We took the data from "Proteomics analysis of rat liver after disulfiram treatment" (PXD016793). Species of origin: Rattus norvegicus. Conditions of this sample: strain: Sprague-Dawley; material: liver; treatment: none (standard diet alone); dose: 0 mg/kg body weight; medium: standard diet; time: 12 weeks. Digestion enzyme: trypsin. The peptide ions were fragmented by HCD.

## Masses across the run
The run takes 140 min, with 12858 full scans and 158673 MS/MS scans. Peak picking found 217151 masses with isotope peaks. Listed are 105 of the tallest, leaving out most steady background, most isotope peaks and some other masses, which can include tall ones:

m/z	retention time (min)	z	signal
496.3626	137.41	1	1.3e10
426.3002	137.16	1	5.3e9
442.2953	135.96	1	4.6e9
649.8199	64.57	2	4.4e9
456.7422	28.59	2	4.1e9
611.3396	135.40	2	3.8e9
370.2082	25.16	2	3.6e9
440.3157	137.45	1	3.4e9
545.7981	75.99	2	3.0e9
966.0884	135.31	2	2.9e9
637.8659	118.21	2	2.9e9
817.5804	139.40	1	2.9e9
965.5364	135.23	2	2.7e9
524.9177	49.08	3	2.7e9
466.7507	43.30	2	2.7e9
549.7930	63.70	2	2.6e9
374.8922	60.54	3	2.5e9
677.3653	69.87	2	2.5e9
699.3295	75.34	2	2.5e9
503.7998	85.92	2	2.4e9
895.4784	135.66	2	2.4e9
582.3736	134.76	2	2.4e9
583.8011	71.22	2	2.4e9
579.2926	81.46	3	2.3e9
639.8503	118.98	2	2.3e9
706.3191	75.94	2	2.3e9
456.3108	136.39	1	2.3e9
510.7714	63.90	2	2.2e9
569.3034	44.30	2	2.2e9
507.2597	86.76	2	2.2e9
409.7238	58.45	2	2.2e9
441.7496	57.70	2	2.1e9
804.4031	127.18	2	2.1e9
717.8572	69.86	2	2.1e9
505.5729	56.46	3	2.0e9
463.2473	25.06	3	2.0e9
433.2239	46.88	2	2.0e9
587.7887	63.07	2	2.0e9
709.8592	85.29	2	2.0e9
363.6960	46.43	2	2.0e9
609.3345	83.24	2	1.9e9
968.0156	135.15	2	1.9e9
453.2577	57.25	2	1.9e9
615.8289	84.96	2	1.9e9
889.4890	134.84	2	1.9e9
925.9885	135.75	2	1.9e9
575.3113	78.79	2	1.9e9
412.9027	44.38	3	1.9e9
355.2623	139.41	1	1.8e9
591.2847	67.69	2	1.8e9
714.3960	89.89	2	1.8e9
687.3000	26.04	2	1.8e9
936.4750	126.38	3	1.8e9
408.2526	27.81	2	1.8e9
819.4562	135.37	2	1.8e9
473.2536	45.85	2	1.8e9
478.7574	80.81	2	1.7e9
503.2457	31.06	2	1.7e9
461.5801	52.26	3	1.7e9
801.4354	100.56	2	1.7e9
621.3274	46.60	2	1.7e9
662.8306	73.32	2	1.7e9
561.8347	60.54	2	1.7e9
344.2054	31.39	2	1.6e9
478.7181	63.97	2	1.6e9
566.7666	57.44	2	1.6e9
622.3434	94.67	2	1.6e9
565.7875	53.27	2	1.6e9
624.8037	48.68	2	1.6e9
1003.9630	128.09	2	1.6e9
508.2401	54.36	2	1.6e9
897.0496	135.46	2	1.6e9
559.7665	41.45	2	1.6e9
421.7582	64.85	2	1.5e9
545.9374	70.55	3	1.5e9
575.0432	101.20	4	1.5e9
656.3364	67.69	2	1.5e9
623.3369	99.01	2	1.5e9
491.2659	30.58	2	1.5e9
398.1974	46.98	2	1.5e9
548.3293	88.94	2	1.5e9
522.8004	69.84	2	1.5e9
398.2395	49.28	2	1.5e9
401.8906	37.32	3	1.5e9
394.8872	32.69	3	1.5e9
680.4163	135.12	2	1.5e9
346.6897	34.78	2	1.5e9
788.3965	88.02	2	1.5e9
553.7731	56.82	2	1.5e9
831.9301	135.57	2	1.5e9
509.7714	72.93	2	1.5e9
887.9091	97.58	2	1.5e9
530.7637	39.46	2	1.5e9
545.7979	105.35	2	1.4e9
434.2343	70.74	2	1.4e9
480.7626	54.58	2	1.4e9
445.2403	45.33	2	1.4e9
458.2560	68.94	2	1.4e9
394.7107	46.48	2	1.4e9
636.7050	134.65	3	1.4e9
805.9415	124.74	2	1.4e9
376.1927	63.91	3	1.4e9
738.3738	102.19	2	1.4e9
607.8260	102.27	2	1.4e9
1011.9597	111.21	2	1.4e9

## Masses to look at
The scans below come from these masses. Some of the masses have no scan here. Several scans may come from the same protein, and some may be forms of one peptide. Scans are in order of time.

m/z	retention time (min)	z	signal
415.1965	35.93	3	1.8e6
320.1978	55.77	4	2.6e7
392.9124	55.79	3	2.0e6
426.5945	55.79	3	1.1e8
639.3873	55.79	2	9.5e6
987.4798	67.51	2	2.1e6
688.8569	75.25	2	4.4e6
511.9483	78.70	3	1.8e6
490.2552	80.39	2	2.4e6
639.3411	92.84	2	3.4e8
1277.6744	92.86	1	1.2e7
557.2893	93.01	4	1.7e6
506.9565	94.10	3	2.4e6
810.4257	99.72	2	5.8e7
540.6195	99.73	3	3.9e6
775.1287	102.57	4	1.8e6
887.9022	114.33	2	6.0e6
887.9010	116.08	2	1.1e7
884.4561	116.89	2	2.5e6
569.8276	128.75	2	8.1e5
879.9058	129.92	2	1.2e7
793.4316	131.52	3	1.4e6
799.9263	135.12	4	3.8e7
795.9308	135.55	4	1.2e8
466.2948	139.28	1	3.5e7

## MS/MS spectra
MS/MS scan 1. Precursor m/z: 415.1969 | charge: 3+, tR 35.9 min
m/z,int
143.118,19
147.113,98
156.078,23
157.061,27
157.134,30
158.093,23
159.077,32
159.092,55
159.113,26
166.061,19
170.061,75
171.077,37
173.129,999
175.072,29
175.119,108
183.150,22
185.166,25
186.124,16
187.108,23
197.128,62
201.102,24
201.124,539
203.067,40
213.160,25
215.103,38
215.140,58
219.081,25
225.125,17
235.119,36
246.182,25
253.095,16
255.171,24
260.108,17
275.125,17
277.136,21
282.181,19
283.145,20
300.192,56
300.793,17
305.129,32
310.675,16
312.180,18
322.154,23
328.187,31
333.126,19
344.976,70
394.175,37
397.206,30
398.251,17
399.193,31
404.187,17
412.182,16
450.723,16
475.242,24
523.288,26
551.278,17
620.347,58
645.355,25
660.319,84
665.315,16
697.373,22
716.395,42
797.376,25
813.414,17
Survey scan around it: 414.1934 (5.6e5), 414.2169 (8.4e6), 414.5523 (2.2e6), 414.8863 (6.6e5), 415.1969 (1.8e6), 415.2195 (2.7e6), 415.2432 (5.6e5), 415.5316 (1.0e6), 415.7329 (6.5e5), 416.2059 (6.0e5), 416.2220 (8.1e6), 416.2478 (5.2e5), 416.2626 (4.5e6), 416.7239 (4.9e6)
Peak labels: 175.12 y1; 660.32 y5; 159.09 immonium W; 399.19 y6++; 797.38 y6; 475.24 y3; 158.09 y1-NH3; 322.15 a2; 312.18 y2
Plausible peptides:
1. WYPHGQYHR (confidence 0.90)
Protein: Large ribosomal subunit protein mL42 (Mrpl42, P0C2B9)

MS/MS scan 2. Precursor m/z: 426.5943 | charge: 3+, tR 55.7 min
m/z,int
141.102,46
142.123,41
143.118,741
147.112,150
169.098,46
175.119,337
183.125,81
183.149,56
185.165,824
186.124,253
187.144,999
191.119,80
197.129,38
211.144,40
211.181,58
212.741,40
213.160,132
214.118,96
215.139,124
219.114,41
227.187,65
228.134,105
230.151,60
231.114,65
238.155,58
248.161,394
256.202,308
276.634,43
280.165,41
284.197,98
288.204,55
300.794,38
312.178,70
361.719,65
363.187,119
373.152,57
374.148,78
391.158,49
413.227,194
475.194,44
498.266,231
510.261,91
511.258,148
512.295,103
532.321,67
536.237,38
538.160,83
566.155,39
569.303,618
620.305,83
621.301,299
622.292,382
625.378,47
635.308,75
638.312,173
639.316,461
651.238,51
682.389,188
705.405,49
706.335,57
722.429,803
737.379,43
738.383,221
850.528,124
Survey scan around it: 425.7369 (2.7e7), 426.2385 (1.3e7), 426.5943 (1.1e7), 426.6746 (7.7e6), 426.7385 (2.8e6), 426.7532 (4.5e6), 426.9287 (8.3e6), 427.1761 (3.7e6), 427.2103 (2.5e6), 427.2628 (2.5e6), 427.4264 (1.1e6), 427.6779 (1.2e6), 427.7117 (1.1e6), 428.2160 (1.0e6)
Peak labels: 187.14 a2; 722.43 y6; 175.12 y1; 413.23 y3; 850.53 y7; 215.14 b2; 512.30 y4; 312.18 y2; 532.32 y9++; 361.72 y6++; 705.41 y6-NH3; 625.38 y5; 197.13 b2-H2O
Plausible peptides:
1. TLNVKPLVTHR (confidence 0.99)
Protein: Sorbitol dehydrogenase (Sord, P27867)

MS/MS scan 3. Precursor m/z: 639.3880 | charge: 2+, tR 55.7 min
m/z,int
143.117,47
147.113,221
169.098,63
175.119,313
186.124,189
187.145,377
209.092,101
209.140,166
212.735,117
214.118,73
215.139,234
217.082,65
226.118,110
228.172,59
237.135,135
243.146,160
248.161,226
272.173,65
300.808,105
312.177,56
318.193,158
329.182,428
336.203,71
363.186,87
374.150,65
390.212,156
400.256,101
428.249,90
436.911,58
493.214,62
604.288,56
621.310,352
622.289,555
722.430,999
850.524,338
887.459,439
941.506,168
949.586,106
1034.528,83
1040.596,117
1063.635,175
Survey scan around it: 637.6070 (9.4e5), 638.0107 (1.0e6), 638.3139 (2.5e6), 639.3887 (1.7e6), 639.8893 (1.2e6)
The same neutral mass as scan 2, at another charge and at about the same time. Shared peaks include that scan's b2, y1, y2, y6 and y7.
Peak labels: 722.43 y6; 329.18 b3; 187.15 a2; 850.52 y7; 175.12 y1; 215.14 b2; 186.12 internal-NV-CO; 1063.64 y9; 318.19 b6-H2O++; 949.59 y8; 400.26 a4; 428.25 b4; 214.12 internal-NV; 228.17 internal-VK; 312.18 y2
Plausible peptides:
1. TLNVKPLVTHR (confidence 0.99)
Protein: Sorbitol dehydrogenase (Sord, P27867)

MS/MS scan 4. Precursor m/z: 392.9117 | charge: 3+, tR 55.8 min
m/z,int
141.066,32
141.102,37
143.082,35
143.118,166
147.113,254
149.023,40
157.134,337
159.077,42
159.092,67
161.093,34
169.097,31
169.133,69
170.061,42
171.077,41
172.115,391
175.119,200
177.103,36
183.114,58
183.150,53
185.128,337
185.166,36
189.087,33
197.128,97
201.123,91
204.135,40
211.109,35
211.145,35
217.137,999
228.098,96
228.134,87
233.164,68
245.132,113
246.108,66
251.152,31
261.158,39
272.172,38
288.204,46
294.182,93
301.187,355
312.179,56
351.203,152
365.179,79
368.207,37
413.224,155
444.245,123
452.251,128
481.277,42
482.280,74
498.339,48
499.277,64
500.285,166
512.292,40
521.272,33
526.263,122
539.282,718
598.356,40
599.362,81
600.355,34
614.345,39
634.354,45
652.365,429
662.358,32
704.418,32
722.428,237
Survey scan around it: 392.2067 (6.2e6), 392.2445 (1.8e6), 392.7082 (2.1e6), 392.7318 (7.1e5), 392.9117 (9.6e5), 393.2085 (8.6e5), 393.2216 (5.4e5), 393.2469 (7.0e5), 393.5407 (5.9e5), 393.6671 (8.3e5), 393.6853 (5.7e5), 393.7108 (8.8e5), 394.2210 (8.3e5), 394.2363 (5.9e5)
Against scan 2, this peptide measures about 101.05 Da lighter. The two peak together, so the shorter may have broken off the longer in the ion source. The peaks in common include that scan's y1, y2, y3, y4 and y6.
Peak labels: 722.43 y6; 175.12 y1; 413.22 y3; 228.13 b2; 312.18 y2; 512.29 y4; 211.11 b2-NH3; 704.42 y6-H2O
Plausible peptides:
1. LNVKPLVTHR (confidence 0.90)
Protein: Sorbitol dehydrogenase (Sord, P27867)

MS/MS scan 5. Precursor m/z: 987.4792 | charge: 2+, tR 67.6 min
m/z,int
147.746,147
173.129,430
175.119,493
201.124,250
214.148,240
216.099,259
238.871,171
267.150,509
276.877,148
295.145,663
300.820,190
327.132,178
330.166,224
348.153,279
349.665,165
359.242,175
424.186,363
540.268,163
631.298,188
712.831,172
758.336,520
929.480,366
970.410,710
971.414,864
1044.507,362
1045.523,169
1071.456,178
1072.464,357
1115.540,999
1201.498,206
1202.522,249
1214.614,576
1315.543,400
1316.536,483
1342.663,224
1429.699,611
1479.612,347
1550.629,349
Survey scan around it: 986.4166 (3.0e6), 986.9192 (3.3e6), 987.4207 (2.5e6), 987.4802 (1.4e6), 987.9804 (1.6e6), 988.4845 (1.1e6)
Peak labels: 1115.54 y10; 1429.70 y13; 1214.61 y11; 175.12 y1; 173.13 a2; 929.48 y8; 1044.51 y9; 201.12 b2; 1342.66 y12; 330.17 b3; 359.24 y3
Plausible peptides:
1. SLESQSQVADQQEANALR (confidence 0.99)
Protein: Poly [ADP-ribose] polymerase (Parp10, A0A8I6AH37)

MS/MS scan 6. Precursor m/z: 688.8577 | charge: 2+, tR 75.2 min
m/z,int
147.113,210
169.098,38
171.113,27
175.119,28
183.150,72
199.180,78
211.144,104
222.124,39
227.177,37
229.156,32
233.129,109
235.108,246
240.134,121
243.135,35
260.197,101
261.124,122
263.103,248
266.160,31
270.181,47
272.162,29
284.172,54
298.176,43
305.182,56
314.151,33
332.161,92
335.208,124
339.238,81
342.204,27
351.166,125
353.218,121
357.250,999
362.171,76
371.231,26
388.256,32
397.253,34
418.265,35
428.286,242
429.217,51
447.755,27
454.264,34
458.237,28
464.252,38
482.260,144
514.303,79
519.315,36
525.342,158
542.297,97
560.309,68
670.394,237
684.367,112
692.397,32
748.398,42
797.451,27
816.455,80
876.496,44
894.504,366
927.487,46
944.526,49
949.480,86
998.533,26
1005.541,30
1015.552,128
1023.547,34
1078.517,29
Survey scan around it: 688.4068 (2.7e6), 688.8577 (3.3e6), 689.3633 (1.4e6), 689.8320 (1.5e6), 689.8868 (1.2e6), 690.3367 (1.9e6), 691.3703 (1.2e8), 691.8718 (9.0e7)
Peak labels: 263.10 b2; 235.11 a2; 147.11 y1; 1015.55 y9; 260.20 y2; 816.46 y7; 362.17 b3; 927.49 y8-NH3; 464.25 y8-NH3++; 388.26 y3; 371.23 y3-NH3; 998.53 y9-NH3
Plausible peptides:
1. DFVAQNNTVQIK (confidence 0.90)
Protein: Protein VAC14 homolog (Vac14, Q80W92)

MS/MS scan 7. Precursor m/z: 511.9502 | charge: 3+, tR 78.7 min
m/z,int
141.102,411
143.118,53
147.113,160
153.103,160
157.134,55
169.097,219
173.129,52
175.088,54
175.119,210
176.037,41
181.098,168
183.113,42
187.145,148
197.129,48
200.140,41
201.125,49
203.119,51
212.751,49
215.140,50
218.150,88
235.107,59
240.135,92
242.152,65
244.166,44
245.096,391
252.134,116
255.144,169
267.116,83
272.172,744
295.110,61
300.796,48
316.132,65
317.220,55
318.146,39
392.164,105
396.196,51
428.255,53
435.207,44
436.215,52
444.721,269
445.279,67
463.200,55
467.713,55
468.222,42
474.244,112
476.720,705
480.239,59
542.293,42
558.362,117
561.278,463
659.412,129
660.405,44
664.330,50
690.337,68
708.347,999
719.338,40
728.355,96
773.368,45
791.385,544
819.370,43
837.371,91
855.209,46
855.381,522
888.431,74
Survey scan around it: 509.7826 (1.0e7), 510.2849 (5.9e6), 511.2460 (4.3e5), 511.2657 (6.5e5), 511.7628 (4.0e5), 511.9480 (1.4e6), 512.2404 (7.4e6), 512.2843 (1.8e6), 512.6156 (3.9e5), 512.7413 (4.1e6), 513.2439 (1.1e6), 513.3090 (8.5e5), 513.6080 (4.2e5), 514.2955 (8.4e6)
Peak labels: 147.11 y1; 659.41 y6; 558.36 y5; 728.36 b7; 240.14 b2-NH3; 218.15 y2; 445.28 y4; 317.22 y3; 428.26 y4-NH3; 201.13 y2-NH3; 542.29 b5; 200.14 y2-H2O
Plausible peptides:
1. (cam)-AKEVGADFTIQVAK (confidence 0.20)
2. AK(cam)EVGADFTIQVAK (confidence 0.15)
Protein: Sorbitol dehydrogenase (Sord, P27867), if the peptide is right

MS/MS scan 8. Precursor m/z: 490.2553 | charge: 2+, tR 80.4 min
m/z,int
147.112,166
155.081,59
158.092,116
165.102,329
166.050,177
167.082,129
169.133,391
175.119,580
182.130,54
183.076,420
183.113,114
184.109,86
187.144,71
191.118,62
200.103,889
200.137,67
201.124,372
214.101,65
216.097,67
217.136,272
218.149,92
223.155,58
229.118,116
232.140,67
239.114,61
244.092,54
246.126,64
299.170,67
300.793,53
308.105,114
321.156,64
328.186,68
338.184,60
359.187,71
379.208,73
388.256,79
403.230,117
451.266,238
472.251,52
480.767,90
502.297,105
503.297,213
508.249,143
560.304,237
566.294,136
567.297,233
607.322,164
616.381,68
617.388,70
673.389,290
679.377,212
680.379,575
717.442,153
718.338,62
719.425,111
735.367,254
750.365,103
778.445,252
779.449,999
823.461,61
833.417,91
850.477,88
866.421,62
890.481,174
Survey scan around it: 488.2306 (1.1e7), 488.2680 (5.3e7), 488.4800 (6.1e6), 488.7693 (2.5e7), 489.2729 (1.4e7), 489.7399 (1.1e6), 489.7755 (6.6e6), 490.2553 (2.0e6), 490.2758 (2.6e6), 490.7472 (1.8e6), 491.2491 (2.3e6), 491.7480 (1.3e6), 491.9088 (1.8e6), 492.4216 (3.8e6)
Peak labels: 175.12 y1; 217.14 a2; 735.37 y6; 607.32 y5; 508.25 y4; 158.09 y1-NH3; 379.21 y3; 359.19 y6-H2O++; 232.14 y2; 718.34 y6-NH3; 866.42 y7; 472.25 b4
Plausible peptides:
1. LMQVEFGR (confidence 0.99)
Protein: Collagen type VI alpha 3 chain (Col6a3, A0ABK0LI99)

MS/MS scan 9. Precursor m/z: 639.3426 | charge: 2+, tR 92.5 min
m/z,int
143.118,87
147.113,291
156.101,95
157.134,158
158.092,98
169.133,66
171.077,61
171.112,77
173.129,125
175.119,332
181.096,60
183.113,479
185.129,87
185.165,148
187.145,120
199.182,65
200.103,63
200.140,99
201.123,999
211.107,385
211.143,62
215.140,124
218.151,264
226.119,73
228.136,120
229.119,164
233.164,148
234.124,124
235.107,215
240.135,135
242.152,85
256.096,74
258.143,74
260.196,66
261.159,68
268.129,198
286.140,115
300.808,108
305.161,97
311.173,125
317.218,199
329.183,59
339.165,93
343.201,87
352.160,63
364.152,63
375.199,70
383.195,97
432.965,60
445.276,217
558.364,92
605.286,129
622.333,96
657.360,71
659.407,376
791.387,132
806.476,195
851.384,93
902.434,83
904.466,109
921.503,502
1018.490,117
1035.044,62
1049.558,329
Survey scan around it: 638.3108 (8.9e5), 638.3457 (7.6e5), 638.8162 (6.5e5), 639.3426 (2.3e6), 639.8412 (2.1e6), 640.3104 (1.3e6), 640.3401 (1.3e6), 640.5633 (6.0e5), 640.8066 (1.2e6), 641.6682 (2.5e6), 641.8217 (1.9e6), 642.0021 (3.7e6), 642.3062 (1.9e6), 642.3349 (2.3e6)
Peak labels: 201.12 a2; 921.50 y8; 211.11 b2-H2O; 659.41 y6; 1049.56 y10; 147.11 y1; 218.15 y2; 445.28 y4; 317.22 y3; 268.13 b3-H2O; 806.48 y7; 229.12 b2; 215.14 internal-TI; 228.14 internal-QV; 187.15 internal-TI-CO; 286.14 b3; 904.47 y8-NH3; 200.14 y2-H2O; 339.17 b4-H2O; 558.36 y5; 143.12 internal-VA-CO; 242.15 internal-IQ; 171.11 internal-VA; 258.14 a3; 364.15 internal-DFT
Plausible peptides:
1. EVGADFTIQVAK (confidence 0.99)
Protein: Sorbitol dehydrogenase (Sord, P27867)

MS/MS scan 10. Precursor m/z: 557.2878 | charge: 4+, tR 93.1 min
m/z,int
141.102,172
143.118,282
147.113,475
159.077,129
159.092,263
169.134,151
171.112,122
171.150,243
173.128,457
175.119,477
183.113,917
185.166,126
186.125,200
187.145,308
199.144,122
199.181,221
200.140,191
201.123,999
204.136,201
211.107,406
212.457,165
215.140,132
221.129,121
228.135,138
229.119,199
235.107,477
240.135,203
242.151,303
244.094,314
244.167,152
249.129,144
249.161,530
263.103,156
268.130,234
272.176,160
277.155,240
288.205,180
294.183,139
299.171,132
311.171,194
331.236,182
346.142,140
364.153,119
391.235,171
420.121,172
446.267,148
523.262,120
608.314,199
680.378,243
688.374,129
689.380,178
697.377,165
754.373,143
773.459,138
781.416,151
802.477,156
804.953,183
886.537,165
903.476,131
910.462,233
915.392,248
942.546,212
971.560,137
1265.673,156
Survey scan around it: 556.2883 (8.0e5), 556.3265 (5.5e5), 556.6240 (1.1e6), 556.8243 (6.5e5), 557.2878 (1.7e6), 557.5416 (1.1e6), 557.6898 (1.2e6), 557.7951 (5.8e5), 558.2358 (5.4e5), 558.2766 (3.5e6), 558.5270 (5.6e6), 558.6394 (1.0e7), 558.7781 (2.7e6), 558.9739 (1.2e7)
Peak labels: 201.12 a2; 147.11 y1; 211.11 b2-H2O; 244.09 internal-GAD; 680.38 y6; 268.13 b3-H2O; 910.46 y8; 229.12 b2; 200.14 y2-H2O; 331.24 y3; 697.38 y12++; 1265.67 y11; 781.42 y7; 446.27 y4; 346.14 internal-DFT-H2O; 228.14 internal-VGA; 299.17 internal-QVA; 688.37 y12-H2O++; 364.15 internal-DFT
Plausible peptides:
1. EVGADFTIQVAK(cam)ETPHDIAK (confidence 0.35)
Protein: Sorbitol dehydrogenase (Sord, P27867), if the peptide is right

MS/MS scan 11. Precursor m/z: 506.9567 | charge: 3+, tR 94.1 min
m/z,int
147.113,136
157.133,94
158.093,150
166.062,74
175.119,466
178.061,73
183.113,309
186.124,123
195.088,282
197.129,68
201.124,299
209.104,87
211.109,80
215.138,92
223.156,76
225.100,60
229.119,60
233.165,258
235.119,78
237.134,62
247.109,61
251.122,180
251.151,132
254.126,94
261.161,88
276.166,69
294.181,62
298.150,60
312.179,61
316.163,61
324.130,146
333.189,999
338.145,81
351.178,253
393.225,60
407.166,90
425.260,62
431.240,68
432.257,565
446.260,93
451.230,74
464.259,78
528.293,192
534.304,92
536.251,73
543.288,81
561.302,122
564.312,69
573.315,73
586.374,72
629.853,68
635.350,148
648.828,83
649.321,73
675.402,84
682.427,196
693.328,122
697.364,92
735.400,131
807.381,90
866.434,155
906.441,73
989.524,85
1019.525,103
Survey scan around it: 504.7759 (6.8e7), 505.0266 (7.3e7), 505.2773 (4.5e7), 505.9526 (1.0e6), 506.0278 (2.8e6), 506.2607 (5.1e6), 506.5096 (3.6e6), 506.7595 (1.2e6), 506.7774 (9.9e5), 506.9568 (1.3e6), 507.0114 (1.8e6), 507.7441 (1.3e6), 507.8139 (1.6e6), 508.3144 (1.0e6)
Peak labels: 175.12 y1; 233.17 a2; 158.09 y1-NH3; 261.16 b2; 989.52 y8; 675.40 y5; 573.32 y10++; 564.31 y10-H2O++; 629.85 y11++; 425.26 y3; 312.18 y2
Plausible peptides:
1. FLLGVEGQHLLHR (confidence 0.99)
Protein: Poly [ADP-ribose] polymerase (Parp10, A0A8I6AH37)
Probably mixed in: NVHINDNVLHSAFEVGTR (4+, m/z 506.26): 276.17 y2; 333.19 y3; 351.18 b3; 432.26 y4; 464.26 b4; 561.30 y5; 693.33 b6; 866.43 y8; 906.44 b8; 1019.53 b9

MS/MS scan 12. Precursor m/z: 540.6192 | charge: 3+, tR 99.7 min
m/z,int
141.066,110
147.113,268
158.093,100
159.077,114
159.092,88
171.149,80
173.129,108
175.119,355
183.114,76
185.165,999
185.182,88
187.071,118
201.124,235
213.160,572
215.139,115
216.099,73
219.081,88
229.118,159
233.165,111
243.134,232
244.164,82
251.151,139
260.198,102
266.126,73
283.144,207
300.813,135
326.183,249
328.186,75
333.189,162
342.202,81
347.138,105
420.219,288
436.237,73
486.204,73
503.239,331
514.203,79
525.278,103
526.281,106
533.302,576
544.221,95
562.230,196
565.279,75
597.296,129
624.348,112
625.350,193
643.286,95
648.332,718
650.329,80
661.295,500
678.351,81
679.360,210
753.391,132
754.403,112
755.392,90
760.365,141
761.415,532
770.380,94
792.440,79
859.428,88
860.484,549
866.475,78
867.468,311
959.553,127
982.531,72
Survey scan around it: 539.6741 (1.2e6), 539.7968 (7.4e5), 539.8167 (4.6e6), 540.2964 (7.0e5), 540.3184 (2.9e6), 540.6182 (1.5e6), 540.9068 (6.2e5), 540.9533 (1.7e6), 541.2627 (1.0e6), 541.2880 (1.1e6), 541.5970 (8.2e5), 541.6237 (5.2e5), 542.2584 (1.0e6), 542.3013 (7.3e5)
Peak labels: 648.33 y6; 533.30 y5; 860.48 y8; 761.42 y7; 661.30 b7; 175.12 y1; 420.22 y4; 562.23 b6; 333.19 y3; 760.37 b8; 597.30 b7-CH4SO; 959.55 y9; 347.14 b4; 158.09 y1-NH3; 544.22 b6-H2O; 643.29 b7-H2O; 859.43 b9; 219.08 b2; 342.20 internal-IDL; 328.19 internal-VID; 216.10 internal-GAS
Plausible peptides:
1. AM(ox)GASQVVVIDLSASR (confidence 0.99)
Protein: Sorbitol dehydrogenase (Sord, P27867)

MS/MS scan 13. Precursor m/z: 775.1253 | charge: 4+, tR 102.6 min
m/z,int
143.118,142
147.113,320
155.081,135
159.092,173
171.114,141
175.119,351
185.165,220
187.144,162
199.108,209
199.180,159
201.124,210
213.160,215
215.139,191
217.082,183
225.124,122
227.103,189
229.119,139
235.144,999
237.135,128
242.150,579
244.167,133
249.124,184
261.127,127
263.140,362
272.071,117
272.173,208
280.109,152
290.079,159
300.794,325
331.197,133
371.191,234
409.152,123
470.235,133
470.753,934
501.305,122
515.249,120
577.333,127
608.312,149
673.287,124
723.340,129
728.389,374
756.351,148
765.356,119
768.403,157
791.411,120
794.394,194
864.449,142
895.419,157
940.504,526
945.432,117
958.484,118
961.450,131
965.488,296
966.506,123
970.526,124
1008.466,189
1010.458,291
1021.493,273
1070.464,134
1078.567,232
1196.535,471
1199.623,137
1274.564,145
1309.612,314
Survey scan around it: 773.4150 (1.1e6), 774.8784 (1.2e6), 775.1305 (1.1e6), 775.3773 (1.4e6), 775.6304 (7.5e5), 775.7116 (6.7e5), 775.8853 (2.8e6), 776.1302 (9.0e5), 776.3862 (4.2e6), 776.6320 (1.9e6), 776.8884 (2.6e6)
Peak labels: -
Plausible peptides: unassigned

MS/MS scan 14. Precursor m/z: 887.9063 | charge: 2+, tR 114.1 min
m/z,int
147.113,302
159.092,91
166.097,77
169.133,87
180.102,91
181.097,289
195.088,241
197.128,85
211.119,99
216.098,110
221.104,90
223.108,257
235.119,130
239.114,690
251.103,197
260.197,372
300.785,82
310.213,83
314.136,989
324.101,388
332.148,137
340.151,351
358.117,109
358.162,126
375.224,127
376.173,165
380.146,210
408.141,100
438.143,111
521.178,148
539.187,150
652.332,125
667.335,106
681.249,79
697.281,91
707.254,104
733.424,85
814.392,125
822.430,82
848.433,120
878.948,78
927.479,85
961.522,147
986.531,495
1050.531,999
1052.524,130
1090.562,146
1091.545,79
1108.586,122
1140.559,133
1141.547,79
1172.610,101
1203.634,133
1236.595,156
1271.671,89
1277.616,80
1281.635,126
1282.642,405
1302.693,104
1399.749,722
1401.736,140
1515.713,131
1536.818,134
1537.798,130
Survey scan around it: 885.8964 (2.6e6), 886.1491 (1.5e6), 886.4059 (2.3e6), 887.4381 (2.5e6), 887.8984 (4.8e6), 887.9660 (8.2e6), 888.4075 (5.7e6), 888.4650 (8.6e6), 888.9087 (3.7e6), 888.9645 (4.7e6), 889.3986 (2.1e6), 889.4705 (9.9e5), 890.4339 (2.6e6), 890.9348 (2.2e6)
Peak labels: 1050.53 y10; 986.53 y10-CH4SO; 324.10 b2; 147.11 y1; 1236.60 y11; 539.19 b4; 521.18 b4-H2O; 652.33 y6; 438.14 b3; 707.25 b5-H2O; 1172.61 y11-CH4SO; 159.09 immonium W; 822.43 y8
Plausible peptides:
1. YC(cam)NTWPMAVSM(ox)LASK (confidence 0.99)
Protein: Sorbitol dehydrogenase (Sord, P27867)
Probably mixed in: HTHPVLYLFYEDIK (2+, m/z 887.96): 239.11 b2; 260.20 y2; 375.22 y3; 376.17 b3; 814.39 y6; 848.43 b7; 927.48 y7; 961.52 b8; 1108.59 b9; 1203.63 y9; 1302.69 y10; 1399.75 y11; 1515.71 b12

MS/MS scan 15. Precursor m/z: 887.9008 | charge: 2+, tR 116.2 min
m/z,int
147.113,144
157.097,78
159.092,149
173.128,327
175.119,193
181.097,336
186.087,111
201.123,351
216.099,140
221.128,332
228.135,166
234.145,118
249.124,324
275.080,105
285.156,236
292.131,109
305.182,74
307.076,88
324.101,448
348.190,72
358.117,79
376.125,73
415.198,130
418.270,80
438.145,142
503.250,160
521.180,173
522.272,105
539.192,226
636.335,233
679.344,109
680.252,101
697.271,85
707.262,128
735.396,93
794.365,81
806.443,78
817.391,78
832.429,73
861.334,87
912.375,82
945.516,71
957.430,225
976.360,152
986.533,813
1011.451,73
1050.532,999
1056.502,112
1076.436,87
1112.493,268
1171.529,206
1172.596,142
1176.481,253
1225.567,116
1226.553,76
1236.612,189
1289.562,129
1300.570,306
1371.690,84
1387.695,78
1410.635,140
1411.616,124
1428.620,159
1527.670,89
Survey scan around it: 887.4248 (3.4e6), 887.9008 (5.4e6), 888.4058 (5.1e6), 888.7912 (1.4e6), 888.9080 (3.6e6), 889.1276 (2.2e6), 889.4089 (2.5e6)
The same precursor as scan 14, but 2 min later. A modification may sit on another residue here, which would move the fragments between the two sites. Shared peaks include that scan's b2, b3, b4, y1, y10 and y11.
Peak labels: 1050.53 y10; 986.53 y10-CH4SO; 324.10 b2; 636.34 y6; 539.19 b4; 1236.61 y11; 521.18 b4-H2O; 159.09 immonium W; 147.11 y1; 438.15 b3; 415.20 internal-PM(ox)AV; 707.26 b5-H2O; 234.15 y2; 418.27 y4; 806.44 y8; 305.18 y3
Plausible peptides:
1. YC(cam)NTWPM(ox)AVSMLASK (confidence 0.99)
Protein: Sorbitol dehydrogenase (Sord, P27867)
Probably mixed in: TFVQEDVYDEFVER (2+, m/z 888.40): 175.12 y1; 249.12 b2; 348.19 b3; 679.34 y5; 794.37 y6; 957.43 y7; 1056.50 y8; 1171.53 y9; 1300.57 y10; 1428.62 y11

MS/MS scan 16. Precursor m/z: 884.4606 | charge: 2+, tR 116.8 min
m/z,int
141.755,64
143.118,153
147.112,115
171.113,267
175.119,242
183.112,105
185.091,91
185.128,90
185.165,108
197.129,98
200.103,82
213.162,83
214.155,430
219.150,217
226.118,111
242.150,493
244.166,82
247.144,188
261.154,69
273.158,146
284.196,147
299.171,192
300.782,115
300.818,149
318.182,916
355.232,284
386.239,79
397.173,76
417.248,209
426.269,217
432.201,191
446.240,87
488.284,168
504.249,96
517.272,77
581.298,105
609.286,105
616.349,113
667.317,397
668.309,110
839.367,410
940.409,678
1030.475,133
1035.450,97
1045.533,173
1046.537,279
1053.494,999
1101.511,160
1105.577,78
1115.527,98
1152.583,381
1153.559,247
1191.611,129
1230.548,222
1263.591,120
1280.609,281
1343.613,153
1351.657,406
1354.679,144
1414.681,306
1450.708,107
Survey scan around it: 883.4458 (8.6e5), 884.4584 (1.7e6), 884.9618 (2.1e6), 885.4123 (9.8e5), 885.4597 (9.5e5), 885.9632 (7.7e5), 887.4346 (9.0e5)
Peak labels: 1053.49 y10; 318.18 b3; 940.41 y9; 839.37 y8; 1351.66 y13; 667.32 y6; 1152.58 y11; 1280.61 y12; 171.11 b2; 175.12 y1; 219.15 internal-VF-CO; 417.25 b4; 299.17 internal-VAQ; 247.14 internal-VF; 488.28 b5; 143.12 a2; 1263.59 y12-NH3; 616.35 b6; 1450.71 y14; 504.25 y5; 446.24 internal-FVAQ; 200.10 internal-AQ
Plausible peptides:
1. AVFVAQVLTGDYGQGSR (confidence 0.90)
Protein: Poly [ADP-ribose] polymerase (Parp10, A0A8I6AH37)

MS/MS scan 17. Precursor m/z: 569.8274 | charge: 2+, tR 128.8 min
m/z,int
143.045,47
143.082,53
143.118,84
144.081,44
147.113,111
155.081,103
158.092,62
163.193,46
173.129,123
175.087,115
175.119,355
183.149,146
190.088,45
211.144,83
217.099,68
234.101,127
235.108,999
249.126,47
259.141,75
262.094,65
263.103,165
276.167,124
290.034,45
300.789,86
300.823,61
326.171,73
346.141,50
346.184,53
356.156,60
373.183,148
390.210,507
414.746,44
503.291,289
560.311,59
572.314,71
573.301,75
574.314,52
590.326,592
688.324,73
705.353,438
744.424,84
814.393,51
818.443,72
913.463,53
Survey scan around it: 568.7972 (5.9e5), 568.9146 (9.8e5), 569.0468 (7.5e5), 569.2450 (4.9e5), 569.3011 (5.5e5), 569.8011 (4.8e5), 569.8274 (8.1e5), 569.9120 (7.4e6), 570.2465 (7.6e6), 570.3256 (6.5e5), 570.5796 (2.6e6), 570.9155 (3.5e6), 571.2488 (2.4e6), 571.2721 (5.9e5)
Peak labels: -
Plausible peptides: no confident match

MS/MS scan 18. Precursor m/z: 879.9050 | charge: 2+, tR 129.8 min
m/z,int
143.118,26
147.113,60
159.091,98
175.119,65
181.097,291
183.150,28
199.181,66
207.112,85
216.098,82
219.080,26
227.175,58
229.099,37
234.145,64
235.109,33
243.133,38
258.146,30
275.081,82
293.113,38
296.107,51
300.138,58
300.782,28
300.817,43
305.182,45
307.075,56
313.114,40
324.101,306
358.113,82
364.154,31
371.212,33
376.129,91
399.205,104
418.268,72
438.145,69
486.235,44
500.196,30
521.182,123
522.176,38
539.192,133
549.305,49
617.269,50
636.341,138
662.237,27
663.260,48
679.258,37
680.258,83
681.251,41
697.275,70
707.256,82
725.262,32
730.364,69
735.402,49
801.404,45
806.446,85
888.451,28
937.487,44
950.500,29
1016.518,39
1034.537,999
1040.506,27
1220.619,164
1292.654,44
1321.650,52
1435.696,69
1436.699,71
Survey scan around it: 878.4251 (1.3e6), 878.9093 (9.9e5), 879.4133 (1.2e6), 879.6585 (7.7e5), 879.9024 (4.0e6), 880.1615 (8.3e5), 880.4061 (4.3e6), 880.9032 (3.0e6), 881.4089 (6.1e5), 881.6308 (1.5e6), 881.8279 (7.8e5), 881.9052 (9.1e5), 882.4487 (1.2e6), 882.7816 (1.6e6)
Relative to scan 15, the neutral mass is about 15.99 Da lighter. Recurring here: that scan's b3, b4, y1, y2, y3, y4, y6 and y8. Moved by the same mass: scan 15's y10 to 1034.54, y11 to 1220.62.
Peak labels: 1034.54 y10; 324.10 b2; 1220.62 y11; 636.34 y6; 539.19 b4; 521.18 b4-H2O; 399.21 internal-PMAV; 159.09 immonium W; 376.13 internal-C(cam)NT; 806.45 y8; 216.10 internal-NT; 707.26 b5-H2O; 275.08 internal-C(cam)N; 418.27 y4; 1436.70 y13 13C; 697.28 a5; 1435.70 y13; 438.15 b3; 234.15 y2; 147.11 y1; 300.14 internal-PMA; 1321.65 y12; 296.11 a2; 549.31 y5; 735.40 y7; 305.18 y3; 937.49 y9; 486.24 internal-PMAVS; 1016.52 y10-H2O; 229.10 internal-PM; 725.26 b5; 258.15 internal-AVS; 219.08 internal-SM
Plausible peptides:
1. YC(cam)NTWPMAVSMLASK (confidence 0.99)
Protein: Sorbitol dehydrogenase (Sord, P27867)

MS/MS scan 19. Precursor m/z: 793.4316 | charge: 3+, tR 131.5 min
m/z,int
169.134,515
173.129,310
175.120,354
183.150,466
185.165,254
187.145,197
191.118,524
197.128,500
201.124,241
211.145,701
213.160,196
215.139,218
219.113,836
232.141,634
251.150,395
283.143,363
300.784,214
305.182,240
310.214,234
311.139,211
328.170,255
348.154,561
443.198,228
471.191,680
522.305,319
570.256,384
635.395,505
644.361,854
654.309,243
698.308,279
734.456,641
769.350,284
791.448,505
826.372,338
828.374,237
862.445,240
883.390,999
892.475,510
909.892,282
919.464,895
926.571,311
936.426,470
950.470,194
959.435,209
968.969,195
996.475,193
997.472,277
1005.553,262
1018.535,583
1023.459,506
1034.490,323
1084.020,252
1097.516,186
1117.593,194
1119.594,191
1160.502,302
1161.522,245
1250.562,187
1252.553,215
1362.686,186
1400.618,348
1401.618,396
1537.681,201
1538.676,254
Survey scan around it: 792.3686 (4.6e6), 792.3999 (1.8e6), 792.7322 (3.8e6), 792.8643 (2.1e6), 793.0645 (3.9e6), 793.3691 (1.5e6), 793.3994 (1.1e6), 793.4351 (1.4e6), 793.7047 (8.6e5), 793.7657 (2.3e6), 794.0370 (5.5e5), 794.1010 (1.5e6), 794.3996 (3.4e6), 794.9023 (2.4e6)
Peak labels: 644.36 y6; 734.46 b7; 892.48 y8; 635.40 b6; 251.15 b2; 522.31 b5; 1005.55 y9; 305.18 y3; 1119.59 y10; 1362.69 y12
Plausible peptides:
1. HLSALLVGPQDQNLTFPLEASK (confidence 0.90)
Protein: Poly [ADP-ribose] polymerase (Parp10, A0A8I6AH37)

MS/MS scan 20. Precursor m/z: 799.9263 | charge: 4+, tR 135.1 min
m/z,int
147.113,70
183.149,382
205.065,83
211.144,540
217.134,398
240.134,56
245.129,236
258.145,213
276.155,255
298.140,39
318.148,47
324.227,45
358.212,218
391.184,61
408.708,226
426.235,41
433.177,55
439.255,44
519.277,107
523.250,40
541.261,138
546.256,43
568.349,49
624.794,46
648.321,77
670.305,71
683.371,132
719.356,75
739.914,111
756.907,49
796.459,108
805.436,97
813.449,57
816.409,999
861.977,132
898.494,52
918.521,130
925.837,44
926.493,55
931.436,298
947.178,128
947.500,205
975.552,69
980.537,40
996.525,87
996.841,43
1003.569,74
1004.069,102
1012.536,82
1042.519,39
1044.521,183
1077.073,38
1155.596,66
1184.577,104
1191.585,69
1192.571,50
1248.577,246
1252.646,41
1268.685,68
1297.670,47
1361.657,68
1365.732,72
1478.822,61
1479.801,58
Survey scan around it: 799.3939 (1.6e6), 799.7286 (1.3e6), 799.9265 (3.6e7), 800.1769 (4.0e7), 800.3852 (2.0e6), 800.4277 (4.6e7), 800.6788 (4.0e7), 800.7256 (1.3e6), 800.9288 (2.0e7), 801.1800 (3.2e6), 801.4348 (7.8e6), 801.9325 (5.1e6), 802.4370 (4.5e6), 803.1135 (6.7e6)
Peak labels: 683.37 y11++; 739.91 y12++; 796.46 y13++; 996.53 y17++; 1365.73 y11; 1478.82 y12; 318.15 b3; 1252.65 y10
Plausible peptides:
1. M(ox)LGTKQFLNRDDIGIILINQYIAEM(ox)VR (confidence 0.60)
Protein: a variant or close relative of V-type proton ATPase subunit F (Atp6v1f, P50408), if the peptide is right

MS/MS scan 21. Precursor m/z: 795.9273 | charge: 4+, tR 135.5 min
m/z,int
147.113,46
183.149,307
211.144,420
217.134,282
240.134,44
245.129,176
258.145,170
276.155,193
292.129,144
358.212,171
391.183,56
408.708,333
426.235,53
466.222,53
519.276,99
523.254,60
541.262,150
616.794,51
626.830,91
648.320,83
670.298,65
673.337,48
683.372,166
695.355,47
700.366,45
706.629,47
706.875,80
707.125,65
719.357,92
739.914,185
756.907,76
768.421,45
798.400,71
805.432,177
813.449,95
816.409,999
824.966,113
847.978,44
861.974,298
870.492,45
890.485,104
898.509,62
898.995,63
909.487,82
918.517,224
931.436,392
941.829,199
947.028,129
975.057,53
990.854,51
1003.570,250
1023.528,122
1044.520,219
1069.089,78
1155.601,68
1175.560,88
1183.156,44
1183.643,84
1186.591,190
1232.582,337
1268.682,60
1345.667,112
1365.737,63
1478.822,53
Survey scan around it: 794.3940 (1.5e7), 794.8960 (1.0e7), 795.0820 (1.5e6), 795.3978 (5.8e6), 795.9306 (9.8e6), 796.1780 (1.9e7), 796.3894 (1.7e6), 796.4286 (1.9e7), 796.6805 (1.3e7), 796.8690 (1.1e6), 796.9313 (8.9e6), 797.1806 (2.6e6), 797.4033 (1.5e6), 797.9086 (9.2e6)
Peak labels: 739.91 y12++; 683.37 y11++; 824.97 y14++; 626.83 y10++; 1365.74 y11; 1478.82 y12
Plausible peptides:
1. MLGTKQFLNRDDIGIILINQYIAEM(ox)VR (confidence 0.60)
Protein: a variant or close relative of V-type proton ATPase subunit F (Atp6v1f, P50408), if the peptide is right

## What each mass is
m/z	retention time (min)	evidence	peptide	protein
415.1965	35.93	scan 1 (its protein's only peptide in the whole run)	WYPHGQYHR	Mrpl42 (rests on one peptide)
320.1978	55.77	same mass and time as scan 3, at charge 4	TLNVKPLVTHR	Sord
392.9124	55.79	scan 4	LNVKPLVTHR	Sord
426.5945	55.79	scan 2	TLNVKPLVTHR	Sord
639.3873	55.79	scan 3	TLNVKPLVTHR	Sord
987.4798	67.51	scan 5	SLESQSQVADQQEANALR	Parp10
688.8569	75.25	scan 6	DFVAQNNTVQIK	Vac14
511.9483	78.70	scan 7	(cam)-AKEVGADFTIQVAK (only a guess)	Sord, if the peptide is right
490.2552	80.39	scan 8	LMQVEFGR	Col6a3
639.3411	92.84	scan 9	EVGADFTIQVAK	Sord
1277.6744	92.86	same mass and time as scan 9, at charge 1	EVGADFTIQVAK	Sord
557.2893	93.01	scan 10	EVGADFTIQVAK(cam)ETPHDIAK (only a guess)	Sord, if the peptide is right
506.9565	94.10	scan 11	FLLGVEGQHLLHR	Parp10
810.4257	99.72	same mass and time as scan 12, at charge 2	AM(ox)GASQVVVIDLSASR	Sord
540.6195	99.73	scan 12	AM(ox)GASQVVVIDLSASR	Sord
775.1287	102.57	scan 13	not assigned	-
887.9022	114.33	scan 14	YC(cam)NTWPMAVSM(ox)LASK	Sord
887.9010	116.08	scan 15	YC(cam)NTWPM(ox)AVSMLASK	Sord
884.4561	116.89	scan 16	AVFVAQVLTGDYGQGSR	Parp10
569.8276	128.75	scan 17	not assigned	-
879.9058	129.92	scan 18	YC(cam)NTWPMAVSMLASK	Sord
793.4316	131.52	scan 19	HLSALLVGPQDQNLTFPLEASK	Parp10
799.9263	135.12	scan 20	M(ox)LGTKQFLNRDDIGIILINQYIAEM(ox)VR (uncertain)	a variant or close relative of Atp6v1f, if the peptide is right
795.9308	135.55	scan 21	MLGTKQFLNRDDIGIILINQYIAEM(ox)VR (uncertain)	a variant or close relative of Atp6v1f, if the peptide is right
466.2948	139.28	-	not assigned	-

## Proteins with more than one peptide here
- Scans 2, 3, 4, 9, 12, 14, 15 and 18: 5 peptides of Sorbitol dehydrogenase (Sord, P27867). These scans cover residues 194-209, 215-226 and 300-325 of its 357 residues. Scans 7 and 10 may belong here too.
- Scans 5, 11, 16 and 19: 4 peptides of Poly [ADP-ribose] polymerase (Parp10, A0A8I6AH37). These scans cover residues 505-517, 634-651, 750-771 and 908-924 of its 977 residues.